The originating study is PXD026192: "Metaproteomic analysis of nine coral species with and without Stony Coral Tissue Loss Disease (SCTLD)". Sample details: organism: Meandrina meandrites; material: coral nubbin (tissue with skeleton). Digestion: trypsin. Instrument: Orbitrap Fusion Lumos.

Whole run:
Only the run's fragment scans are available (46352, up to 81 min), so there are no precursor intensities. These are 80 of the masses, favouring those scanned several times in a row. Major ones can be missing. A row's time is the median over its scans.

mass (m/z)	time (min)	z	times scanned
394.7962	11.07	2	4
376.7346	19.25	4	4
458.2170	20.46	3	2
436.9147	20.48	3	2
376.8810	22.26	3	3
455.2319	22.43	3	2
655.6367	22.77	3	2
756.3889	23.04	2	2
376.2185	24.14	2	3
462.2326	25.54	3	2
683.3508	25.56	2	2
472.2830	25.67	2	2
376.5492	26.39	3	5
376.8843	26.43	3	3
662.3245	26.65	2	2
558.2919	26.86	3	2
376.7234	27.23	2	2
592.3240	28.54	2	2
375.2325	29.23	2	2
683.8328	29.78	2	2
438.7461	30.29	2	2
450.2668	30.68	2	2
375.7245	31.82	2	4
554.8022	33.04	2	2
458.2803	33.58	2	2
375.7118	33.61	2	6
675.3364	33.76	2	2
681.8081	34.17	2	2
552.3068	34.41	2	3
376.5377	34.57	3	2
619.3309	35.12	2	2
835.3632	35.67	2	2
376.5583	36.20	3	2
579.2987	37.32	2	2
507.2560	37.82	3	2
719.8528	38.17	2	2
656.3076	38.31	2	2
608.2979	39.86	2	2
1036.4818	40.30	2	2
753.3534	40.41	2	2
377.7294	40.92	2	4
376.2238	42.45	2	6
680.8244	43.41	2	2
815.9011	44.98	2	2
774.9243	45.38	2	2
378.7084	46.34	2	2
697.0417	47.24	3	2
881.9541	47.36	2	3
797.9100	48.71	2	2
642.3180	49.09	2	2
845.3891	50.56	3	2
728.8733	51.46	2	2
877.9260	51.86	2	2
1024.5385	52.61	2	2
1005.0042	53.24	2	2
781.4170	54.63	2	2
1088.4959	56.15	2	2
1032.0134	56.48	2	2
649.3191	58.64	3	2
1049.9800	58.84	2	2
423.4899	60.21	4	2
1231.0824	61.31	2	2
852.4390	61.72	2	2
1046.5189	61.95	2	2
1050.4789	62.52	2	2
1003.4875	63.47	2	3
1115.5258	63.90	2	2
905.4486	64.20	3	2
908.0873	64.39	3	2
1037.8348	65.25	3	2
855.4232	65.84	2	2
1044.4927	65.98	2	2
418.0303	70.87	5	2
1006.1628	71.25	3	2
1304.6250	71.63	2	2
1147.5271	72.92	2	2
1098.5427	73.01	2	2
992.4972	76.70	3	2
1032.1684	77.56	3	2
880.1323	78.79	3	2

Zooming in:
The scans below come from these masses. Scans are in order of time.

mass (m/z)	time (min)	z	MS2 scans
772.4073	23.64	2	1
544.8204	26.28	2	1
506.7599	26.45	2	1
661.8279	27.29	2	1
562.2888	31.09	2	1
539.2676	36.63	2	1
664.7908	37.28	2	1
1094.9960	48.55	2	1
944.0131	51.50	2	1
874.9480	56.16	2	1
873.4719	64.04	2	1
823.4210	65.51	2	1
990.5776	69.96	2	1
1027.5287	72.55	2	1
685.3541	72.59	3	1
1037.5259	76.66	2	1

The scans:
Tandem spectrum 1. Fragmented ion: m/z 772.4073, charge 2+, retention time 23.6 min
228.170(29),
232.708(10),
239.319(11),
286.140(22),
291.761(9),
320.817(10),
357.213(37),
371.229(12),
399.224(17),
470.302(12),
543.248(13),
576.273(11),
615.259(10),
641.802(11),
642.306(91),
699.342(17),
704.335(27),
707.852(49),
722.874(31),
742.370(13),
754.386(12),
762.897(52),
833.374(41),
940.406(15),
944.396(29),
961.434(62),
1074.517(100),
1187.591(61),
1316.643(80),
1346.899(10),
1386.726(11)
Plausible peptides: none found

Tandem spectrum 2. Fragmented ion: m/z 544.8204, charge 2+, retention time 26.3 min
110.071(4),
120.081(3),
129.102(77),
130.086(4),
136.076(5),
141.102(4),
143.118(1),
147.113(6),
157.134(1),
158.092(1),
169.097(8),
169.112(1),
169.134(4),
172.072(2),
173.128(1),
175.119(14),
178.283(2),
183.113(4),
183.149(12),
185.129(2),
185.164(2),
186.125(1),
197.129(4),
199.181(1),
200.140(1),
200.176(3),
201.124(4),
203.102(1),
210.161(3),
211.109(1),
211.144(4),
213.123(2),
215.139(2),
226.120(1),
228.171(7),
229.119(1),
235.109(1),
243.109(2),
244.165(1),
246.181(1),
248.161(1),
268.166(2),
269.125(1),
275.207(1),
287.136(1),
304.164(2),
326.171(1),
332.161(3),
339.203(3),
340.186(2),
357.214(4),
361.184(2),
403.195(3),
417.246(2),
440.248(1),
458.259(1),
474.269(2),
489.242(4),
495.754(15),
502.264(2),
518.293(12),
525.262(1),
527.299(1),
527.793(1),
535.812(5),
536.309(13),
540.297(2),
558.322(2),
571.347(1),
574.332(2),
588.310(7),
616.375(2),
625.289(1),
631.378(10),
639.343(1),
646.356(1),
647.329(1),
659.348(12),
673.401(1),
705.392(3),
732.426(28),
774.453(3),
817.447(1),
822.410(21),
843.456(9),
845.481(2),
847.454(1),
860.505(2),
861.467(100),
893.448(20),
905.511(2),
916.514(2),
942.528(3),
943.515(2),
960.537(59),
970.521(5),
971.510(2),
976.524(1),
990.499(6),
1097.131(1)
Plausible peptides:
- KVETLTLER | 0.99
Peak annotations:
y7	861.47
y8	960.54
y6	732.43
y1	175.12
parent-NH3^2+	536.31
y4	518.29
y5	631.38
y7-H2O	843.46
b2	228.17
parent-H2O^2+	535.81
b2-NH3	211.14
b3	357.21
internal-TL-H2O	197.13
internal-VE-CO	201.12
b2-H2O	210.16
y8-H2O	942.53
b3-H2O	339.20
a2	200.18
y3	417.25
y2	304.16
y8-NH3	943.52
internal-TL	215.14
b3-NH3	340.19
b4	458.26
b5	571.35
internal-VE	229.12
b4-H2O	440.25
y1-NH3	158.09
y2-NH3	287.14
internal-VE-H2O	211.11

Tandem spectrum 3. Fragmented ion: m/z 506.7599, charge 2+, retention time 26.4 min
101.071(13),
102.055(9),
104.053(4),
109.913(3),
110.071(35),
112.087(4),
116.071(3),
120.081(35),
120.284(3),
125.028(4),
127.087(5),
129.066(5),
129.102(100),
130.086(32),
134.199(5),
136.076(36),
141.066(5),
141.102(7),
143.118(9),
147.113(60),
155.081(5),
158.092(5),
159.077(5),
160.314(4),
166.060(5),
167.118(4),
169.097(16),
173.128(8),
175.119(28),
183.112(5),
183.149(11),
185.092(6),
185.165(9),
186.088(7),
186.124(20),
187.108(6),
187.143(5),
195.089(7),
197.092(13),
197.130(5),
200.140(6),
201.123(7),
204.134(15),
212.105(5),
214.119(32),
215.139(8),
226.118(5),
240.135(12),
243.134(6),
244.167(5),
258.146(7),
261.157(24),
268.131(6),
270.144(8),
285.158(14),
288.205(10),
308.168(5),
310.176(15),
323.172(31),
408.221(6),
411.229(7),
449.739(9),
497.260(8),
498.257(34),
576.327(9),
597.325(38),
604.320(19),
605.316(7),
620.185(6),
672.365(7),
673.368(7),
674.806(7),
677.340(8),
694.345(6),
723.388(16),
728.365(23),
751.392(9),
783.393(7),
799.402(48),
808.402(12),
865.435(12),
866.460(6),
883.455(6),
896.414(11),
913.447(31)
Plausible peptides:
- VNAMVSTYK | 0.99
Peak annotations:
y1-H2O	129.10
y1	147.11
y7	799.40
y5	597.33
imm Y	136.08
y4	498.26
y1-NH3	130.09
b2	214.12
y8	913.45
y6	728.37
a2	186.12
y2	310.18
b3	285.16
b2-NH3	197.09
y8-NH3	896.41
b5-H2O	497.26
y3	411.23
b3-NH3	268.13
imm M	104.05

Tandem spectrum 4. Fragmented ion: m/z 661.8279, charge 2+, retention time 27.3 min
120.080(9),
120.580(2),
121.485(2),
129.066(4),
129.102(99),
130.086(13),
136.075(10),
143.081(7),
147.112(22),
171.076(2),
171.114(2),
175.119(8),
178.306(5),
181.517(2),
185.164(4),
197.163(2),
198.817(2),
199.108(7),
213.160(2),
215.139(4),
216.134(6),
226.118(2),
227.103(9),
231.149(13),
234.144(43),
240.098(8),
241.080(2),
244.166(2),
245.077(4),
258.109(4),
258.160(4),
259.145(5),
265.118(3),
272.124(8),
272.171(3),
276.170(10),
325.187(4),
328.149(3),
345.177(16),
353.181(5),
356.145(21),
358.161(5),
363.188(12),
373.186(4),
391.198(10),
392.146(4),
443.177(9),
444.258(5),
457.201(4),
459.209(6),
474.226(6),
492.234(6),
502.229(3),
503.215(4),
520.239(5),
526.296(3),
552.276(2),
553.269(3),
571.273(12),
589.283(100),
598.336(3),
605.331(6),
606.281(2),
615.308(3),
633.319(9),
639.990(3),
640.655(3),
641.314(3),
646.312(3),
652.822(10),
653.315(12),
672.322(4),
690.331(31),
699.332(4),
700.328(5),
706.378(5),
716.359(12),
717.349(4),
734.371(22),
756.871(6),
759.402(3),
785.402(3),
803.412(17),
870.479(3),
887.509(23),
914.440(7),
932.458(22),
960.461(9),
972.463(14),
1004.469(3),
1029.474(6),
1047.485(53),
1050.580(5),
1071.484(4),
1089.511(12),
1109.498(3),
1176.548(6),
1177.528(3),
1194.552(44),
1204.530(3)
Plausible peptides:
- KFDELTPEESK | 0.99
Peak annotations:
y5	589.28
y1-H2O	129.10
y9	1047.49
y10	1194.55
y2	234.14
y6	690.33
y1	147.11
y8	932.46
b6	734.37
internal-PEE	356.15
y7	803.41
y3-H2O	345.18
y1-NH3	130.09
parent-NH3^2+	653.32
b6-H2O	716.36
b9	1089.51
y3	363.19
y5-H2O	571.27
parent-H2O^2+	652.82
b2	276.17
b3	391.20
internal-PE	227.10
imm F	120.08
b5	633.32
b8	960.46
internal-PEES	443.18
internal-TP	199.11
y8-H2O	914.44
b10	1176.55
y2-H2O	216.13
y4	492.23
y9-H2O	1029.47
internal-DELT	459.21
a5	605.33
a6	706.38
b4	520.24
internal-DEL	358.16
b2-NH3	259.15
internal-FDE	392.15
b2-H2O	258.16
b3-H2O	373.19
b6-NH3	717.35
y6-H2O	672.32
internal-DE	245.08
internal-LT	215.14
b4-NH3	503.22
b4-H2O	502.23
b5-H2O	615.31
y7-H2O	785.40
y10-NH3	1177.53
internal-TPE	328.15
internal-TP-CO	171.11

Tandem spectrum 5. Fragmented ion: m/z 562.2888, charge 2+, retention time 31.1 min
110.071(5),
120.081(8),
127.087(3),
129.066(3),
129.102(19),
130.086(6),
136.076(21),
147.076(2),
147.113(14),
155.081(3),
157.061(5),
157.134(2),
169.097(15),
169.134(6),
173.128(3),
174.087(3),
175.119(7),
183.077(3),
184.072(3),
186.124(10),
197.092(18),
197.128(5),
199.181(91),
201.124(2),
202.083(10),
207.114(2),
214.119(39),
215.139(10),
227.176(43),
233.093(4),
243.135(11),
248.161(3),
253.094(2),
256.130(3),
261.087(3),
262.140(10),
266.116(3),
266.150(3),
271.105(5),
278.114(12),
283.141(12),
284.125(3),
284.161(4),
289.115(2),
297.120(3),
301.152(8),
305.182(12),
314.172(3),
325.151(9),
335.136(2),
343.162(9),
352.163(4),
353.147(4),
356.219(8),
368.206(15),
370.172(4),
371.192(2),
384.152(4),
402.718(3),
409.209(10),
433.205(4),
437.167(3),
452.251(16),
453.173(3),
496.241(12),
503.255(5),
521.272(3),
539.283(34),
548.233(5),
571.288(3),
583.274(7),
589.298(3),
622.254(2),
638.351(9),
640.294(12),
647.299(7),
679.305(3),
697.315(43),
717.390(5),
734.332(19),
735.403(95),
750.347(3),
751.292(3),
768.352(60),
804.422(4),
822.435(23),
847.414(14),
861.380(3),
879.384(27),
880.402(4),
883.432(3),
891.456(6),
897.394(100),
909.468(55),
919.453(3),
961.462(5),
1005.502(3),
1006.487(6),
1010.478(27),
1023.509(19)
Plausible peptides:
- ILEAGGSSFDK | 0.99
Peak annotations:
y9	897.39
a2	199.18
y8	768.35
b2	227.18
y7	697.32
y9-H2O	879.38
y10	1010.48
y1-H2O	129.10
y1	147.11
y6	640.29
y4	496.24
internal-LE	243.14
internal-GGS	202.08
y2	262.14
y3	409.21
internal-LE-CO	215.14
b3	356.22
imm F	120.08
y5	583.27
y1-NH3	130.09
internal-LEA	314.17
y7-H2O	679.31
internal-AG	129.07
internal-SSFD	437.17
y8-H2O	750.35
internal-GGS-H2O	184.07
internal-LEAG	371.19
internal-GGSS	289.12

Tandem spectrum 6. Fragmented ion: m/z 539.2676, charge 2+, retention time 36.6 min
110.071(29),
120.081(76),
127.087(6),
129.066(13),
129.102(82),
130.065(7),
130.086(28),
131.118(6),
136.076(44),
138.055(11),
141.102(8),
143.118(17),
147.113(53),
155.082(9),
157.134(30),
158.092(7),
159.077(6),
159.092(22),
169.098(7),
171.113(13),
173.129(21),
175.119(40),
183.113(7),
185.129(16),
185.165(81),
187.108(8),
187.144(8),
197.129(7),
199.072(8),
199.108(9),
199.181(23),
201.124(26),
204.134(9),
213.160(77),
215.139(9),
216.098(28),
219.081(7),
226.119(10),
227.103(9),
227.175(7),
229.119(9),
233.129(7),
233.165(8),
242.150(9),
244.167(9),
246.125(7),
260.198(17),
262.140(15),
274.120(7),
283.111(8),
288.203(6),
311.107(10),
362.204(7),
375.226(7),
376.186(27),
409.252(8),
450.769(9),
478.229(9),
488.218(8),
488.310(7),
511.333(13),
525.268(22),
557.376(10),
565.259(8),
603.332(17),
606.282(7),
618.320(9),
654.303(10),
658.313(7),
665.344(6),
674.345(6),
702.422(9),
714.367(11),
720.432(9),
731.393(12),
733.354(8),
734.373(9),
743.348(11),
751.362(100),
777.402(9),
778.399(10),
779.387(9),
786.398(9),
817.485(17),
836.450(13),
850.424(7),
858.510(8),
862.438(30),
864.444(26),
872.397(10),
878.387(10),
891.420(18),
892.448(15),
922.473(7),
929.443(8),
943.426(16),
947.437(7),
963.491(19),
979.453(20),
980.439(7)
Plausible peptides:
- TNMQDLIDK | 0.90
Peak annotations:
y1-H2O	129.10
y1	147.11
y7	862.44
y1-NH3	130.09
b2	216.10
y5	603.33
y2	262.14
y6	731.39
y6-NH3	714.37
b2-NH3	199.07
y4	488.31
y3	375.23

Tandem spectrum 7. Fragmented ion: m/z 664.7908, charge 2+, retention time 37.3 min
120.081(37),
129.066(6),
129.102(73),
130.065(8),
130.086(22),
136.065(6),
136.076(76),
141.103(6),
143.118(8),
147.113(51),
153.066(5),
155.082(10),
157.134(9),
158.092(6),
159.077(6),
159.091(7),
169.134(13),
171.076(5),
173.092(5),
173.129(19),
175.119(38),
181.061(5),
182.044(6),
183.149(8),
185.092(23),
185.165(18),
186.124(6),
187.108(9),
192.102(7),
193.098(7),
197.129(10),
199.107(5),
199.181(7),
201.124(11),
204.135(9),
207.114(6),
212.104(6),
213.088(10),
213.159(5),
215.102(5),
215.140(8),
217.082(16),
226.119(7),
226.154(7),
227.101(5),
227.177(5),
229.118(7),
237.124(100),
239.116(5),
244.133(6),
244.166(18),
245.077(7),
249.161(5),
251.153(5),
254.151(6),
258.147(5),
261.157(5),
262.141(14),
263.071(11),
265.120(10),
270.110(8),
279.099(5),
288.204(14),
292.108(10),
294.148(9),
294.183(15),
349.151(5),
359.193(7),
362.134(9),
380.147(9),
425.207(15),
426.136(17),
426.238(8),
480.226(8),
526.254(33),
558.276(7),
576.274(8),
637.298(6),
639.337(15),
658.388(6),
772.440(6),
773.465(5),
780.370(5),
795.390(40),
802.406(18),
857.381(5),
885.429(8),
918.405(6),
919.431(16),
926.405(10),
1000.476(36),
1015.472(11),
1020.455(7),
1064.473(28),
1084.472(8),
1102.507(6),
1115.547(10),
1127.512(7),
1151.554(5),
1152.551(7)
Plausible peptides:
- TYDM(ox)YITYDK | 0.99
Peak annotations:
a2	237.12
imm Y	136.08
y1-H2O	129.10
y1	147.11
y4	526.25
y8	1064.47
y1-NH3	130.09
y6	802.41
internal-YDM(ox)	426.14
y5	639.34
y3	425.21
y2	262.14
b2	265.12
b3	380.15
b3-H2O	362.13
y2-H2O	244.13

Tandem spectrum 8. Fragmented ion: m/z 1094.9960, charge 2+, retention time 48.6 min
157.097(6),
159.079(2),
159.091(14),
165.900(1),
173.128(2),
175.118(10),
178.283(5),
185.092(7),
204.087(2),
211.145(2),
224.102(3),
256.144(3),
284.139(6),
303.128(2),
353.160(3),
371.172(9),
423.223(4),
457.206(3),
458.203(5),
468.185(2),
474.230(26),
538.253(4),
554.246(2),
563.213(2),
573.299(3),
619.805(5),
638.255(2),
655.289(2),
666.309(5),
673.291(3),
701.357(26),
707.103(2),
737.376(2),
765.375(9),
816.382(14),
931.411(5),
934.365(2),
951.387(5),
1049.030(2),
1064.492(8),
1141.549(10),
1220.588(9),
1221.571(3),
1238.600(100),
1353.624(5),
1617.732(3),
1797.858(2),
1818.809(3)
Plausible peptides: unidentified

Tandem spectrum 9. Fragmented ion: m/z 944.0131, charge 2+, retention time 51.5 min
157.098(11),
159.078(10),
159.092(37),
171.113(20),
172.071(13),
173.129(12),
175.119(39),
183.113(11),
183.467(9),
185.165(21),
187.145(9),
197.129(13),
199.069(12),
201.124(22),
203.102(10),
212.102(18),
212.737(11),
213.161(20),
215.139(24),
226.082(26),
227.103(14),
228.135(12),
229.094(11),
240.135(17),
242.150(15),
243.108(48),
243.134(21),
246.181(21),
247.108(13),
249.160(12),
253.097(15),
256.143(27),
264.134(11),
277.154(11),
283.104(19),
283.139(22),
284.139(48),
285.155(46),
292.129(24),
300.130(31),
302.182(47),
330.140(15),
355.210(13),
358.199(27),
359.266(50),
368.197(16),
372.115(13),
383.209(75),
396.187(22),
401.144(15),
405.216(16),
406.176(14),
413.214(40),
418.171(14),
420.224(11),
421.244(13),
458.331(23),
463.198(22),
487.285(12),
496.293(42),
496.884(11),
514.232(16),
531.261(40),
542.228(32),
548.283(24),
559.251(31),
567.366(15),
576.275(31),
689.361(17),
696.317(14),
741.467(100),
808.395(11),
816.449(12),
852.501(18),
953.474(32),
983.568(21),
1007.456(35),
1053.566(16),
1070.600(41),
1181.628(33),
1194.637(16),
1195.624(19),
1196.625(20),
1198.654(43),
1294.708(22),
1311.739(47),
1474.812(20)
Plausible peptides:
- LGNQYIQSNQPWVLVK | 0.99
Peak annotations:
y6	741.47
internal-PWV	383.21
y3	359.27
y11	1311.74
b3	285.16
y10	1198.65
internal-PWVL	496.29
y9	1070.60
b4	413.21
imm W	159.09
y10-NH3	1181.63
b5	576.28
internal-GNQ	300.13
b5-NH3	559.25
a5	548.28
y4	458.33
b4-NH3	396.19
y11-NH3	1294.71
y2	246.18
y8	983.57
b2	171.11
y12	1474.81
y7-NH3	852.50
b6	689.36
internal-QYI	405.22
y9-NH3	1053.57
internal-QSN	330.14

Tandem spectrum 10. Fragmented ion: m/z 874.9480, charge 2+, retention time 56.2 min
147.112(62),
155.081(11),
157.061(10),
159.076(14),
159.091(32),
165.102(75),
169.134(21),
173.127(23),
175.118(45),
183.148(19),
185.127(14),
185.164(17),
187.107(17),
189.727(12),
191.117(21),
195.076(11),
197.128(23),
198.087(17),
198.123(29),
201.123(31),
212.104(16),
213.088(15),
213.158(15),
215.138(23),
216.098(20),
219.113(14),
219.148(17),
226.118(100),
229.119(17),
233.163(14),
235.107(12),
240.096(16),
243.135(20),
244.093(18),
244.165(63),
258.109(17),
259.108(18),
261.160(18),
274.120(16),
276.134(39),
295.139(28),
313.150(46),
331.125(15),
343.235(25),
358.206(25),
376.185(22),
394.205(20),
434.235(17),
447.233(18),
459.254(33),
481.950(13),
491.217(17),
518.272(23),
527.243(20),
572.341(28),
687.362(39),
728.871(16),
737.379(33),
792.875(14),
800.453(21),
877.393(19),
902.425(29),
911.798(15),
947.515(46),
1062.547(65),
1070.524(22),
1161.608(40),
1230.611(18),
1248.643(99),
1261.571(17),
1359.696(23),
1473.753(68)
Plausible peptides:
- FQPQSVDFLDITNPK | 0.99
Peak annotations:
y11	1248.64
y13	1473.75
y2	244.17
y1	147.11
internal-PQS	313.15
y8	947.52
y10	1161.61
b2	276.13
y6	687.36
y13^2+	737.38
y4	459.25
y5	572.34
internal-PQS-H2O	295.14
y3	358.21
internal-DFL	376.19
y7	800.45
internal-PQSVD	527.24
b2-NH3	259.11
y13-NH3^2+	728.87

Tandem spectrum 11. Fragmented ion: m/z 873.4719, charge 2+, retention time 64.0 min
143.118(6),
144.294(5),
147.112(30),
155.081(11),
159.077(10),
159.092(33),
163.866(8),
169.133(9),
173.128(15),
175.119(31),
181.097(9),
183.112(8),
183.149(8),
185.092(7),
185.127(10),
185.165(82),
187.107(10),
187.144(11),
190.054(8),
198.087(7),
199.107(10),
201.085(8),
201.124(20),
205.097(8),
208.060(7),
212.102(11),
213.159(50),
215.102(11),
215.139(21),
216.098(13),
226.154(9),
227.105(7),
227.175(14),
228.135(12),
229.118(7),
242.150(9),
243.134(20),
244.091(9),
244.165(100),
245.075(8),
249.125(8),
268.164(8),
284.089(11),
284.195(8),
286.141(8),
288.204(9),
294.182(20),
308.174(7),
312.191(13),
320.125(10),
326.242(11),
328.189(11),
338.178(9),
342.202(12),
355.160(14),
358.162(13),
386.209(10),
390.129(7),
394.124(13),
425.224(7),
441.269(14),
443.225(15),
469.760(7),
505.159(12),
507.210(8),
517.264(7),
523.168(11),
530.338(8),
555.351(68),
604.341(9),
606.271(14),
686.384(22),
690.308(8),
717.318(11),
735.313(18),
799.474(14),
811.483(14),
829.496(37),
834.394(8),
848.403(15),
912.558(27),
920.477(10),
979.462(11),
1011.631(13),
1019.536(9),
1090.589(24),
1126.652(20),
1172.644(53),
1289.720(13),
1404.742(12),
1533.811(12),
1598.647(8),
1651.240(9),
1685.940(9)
Plausible peptides:
- VLEDYDVLLMPTIPK | 0.99
Peak annotations:
y2	244.17
a2	185.17
y5	555.35
b2	213.16
y1	147.11
y8	912.56
y6	686.38
y10	1126.65
internal-PTI-H2O	294.18
b6	735.31
y7	799.47
y4-NH3	441.27
y9	1011.63
internal-DYD	394.12
internal-LED	358.16
y11	1289.72
internal-PTI	312.19
y12	1404.74
b3	342.20
internal-EDYD	523.17
internal-DVL	328.19
internal-VLL	326.24
y2-H2O	226.15
b7	834.39

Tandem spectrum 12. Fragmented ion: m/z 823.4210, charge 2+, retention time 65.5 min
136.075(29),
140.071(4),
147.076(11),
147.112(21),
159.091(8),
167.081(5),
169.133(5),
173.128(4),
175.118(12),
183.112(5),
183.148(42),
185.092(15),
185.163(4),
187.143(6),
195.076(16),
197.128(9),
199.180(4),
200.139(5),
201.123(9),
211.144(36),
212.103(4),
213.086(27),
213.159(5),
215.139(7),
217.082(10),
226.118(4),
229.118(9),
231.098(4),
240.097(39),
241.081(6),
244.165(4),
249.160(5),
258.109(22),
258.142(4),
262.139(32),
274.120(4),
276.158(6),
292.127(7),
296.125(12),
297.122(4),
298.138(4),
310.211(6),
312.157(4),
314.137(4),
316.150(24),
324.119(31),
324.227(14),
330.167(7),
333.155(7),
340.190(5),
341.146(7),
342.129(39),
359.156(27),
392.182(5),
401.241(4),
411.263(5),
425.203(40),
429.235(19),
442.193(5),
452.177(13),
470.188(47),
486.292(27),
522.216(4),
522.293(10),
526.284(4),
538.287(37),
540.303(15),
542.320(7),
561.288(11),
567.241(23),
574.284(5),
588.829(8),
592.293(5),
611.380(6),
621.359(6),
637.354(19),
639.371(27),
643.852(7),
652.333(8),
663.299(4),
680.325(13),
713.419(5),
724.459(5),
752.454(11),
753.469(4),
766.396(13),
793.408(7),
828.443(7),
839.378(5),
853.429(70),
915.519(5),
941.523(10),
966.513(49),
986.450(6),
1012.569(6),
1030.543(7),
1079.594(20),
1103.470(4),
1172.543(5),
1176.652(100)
Plausible peptides: no confident match

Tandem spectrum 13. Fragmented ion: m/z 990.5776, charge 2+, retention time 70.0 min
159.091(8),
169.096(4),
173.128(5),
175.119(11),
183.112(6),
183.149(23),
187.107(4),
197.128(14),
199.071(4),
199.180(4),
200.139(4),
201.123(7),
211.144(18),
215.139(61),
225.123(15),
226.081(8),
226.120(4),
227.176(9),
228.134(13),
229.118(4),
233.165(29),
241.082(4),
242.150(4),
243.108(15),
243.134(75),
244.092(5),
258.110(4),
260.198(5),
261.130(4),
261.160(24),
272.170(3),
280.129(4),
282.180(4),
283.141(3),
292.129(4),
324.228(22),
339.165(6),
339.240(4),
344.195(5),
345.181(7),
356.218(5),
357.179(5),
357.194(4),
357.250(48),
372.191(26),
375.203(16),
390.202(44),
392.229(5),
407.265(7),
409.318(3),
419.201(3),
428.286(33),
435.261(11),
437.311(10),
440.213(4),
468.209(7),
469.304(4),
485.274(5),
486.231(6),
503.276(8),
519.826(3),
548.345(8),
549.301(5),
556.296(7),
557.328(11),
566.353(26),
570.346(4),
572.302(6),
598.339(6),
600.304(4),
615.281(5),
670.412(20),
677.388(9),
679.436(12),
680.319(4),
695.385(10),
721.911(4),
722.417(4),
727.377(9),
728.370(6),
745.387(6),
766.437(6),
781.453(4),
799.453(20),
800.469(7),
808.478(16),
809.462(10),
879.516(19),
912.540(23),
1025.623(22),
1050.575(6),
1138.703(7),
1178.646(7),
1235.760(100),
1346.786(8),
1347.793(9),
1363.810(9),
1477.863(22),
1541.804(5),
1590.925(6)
Plausible peptides:
- EIFLNQPILLELEAPLK | 0.99
Peak annotations:
y11	1235.76
b2	243.13
a2	215.14
y3	357.25
b3	390.20
y4	428.29
internal-IF-CO	233.17
b3-H2O	372.19
internal-PILLE	566.35
internal-IF	261.16
internal-PI-CO	183.15
y8	912.54
y9	1025.62
y13	1477.86
internal-PIL	324.23
y6	670.41
y7	799.45
internal-PI	211.14
internal-FLN	375.20
internal-NQ	243.11
b2-H2O	225.12
internal-LN	228.13
internal-PILLEL	679.44
y5	557.33
internal-PILL	437.31
internal-IL	227.18
y12	1363.81
b6-H2O	727.38
y12-NH3 M+1	1347.79
y12-NH3	1346.79
y10	1138.70
b6	745.39
y2	260.20
internal-LLE	356.22
b4-H2O	485.27
internal-LN-CO	200.14
internal-IL-CO	199.18
y3-H2O	339.24
b5-NH3	600.30
internal-AP	169.10
internal-QP	226.12
internal-ILLE	469.30
internal-APL	282.18

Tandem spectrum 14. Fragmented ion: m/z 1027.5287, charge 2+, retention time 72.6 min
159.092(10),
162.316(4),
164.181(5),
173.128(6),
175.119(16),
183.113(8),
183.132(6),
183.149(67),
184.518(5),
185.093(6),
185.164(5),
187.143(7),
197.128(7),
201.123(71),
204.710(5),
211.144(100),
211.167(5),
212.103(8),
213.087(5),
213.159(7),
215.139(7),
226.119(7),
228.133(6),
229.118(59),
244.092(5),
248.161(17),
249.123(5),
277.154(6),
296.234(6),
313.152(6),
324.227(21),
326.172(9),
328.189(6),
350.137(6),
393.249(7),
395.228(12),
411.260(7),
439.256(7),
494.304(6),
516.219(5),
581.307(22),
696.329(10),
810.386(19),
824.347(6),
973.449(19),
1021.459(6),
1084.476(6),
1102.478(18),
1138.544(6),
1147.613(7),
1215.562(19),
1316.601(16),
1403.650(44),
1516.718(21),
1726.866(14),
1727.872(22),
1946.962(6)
Plausible peptides:
- DLVPLISTLEYNDWFTK | 0.99
Peak annotations:
internal-PL	211.14
a2	201.12
internal-PL-CO	183.15
b2	229.12
y11	1403.65
y14 M+1	1727.87
y4	581.31
y12	1516.72
internal-PLI	324.23
y7	973.45
y9	1215.56
y6	810.39
y8	1102.48
y2	248.16
y10	1316.60
y14	1726.87
y3	395.23
imm W	159.09
y5	696.33
internal-PLIS	411.26
internal-VP	197.13
internal-TL-CO	187.14
internal-TL	215.14
internal-LV	213.16
y8-H2O	1084.48
b3	328.19
internal-FT	249.12
internal-LV-CO	185.16

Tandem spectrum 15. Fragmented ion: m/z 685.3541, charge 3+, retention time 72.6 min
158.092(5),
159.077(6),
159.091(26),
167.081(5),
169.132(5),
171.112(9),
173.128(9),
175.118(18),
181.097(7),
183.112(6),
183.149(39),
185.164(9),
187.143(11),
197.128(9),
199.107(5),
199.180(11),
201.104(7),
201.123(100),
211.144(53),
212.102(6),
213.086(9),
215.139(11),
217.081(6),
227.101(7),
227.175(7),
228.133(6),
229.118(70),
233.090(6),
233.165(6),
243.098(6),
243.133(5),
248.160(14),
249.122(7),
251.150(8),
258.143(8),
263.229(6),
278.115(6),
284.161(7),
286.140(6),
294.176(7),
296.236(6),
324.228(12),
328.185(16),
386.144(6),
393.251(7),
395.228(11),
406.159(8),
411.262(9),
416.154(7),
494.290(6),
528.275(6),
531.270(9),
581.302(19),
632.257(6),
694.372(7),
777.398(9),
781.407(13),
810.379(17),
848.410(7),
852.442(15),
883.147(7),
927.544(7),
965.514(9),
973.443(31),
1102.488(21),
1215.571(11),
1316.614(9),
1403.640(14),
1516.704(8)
Same neutral mass as scan 14, in a different charge state and at about the same time. The peaks in common include scan 14's y4, y6, y7, y8, y9, y10, y11 and y12.
Plausible peptides:
- DLVPLISTLEYNDWFTK | 0.99
Peak annotations:
a2	201.12
b2	229.12
internal-PL	211.14
internal-PL-CO	183.15
y7	973.44
imm W	159.09
y8	1102.49
y4	581.30
y6	810.38
b3	328.19
y11	1403.64
y2	248.16
internal-PLI	324.23
y3	395.23
y9	1215.57
internal-LI-CO	199.18
internal-TL-CO	187.14
internal-TL	215.14
y10	1316.61
internal-VP	197.13
internal-PLIS	411.26
y12	1516.70
internal-NDW	416.15
internal-FT	249.12
internal-LI	227.18
internal-YN	278.12
internal-VP-CO	169.13
internal-LE	243.13

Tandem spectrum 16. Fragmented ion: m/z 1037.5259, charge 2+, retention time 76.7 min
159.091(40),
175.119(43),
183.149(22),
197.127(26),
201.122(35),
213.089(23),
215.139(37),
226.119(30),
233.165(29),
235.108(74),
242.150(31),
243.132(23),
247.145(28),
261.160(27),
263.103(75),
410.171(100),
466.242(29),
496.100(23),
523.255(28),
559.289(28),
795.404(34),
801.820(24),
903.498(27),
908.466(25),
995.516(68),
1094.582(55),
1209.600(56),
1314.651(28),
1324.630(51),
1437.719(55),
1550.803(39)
Plausible peptides:
- DFFIILDDVSITDLSFGR isolated at M+1 | 0.90
Peak annotations:
b3	410.17
b2	263.10
a2	235.11
y9	995.52
y11	1209.60
y13	1437.72
y10	1094.58
y12	1324.63
y1	175.12
y14	1550.80
internal-IT	215.14
internal-SI	201.12
y7	795.40
internal-FI-CO	233.17
y4	466.24
b4	523.26
internal-FI	261.16
internal-IT-H2O	197.13

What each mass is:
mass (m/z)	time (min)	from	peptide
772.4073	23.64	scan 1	unassigned
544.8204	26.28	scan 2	KVETLTLER
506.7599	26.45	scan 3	VNAMVSTYK
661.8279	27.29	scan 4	KFDELTPEESK
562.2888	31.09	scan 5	ILEAGGSSFDK
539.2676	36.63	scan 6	TNMQDLIDK
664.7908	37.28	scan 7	TYDM(ox)YITYDK
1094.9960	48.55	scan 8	unassigned
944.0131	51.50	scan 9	LGNQYIQSNQPWVLVK
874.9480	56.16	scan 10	FQPQSVDFLDITNPK
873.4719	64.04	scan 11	VLEDYDVLLMPTIPK
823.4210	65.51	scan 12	unassigned
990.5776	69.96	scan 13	EIFLNQPILLELEAPLK
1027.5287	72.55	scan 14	DLVPLISTLEYNDWFTK
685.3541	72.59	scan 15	DLVPLISTLEYNDWFTK
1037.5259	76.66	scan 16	DFFIILDDVSITDLSFGR isolated at M+1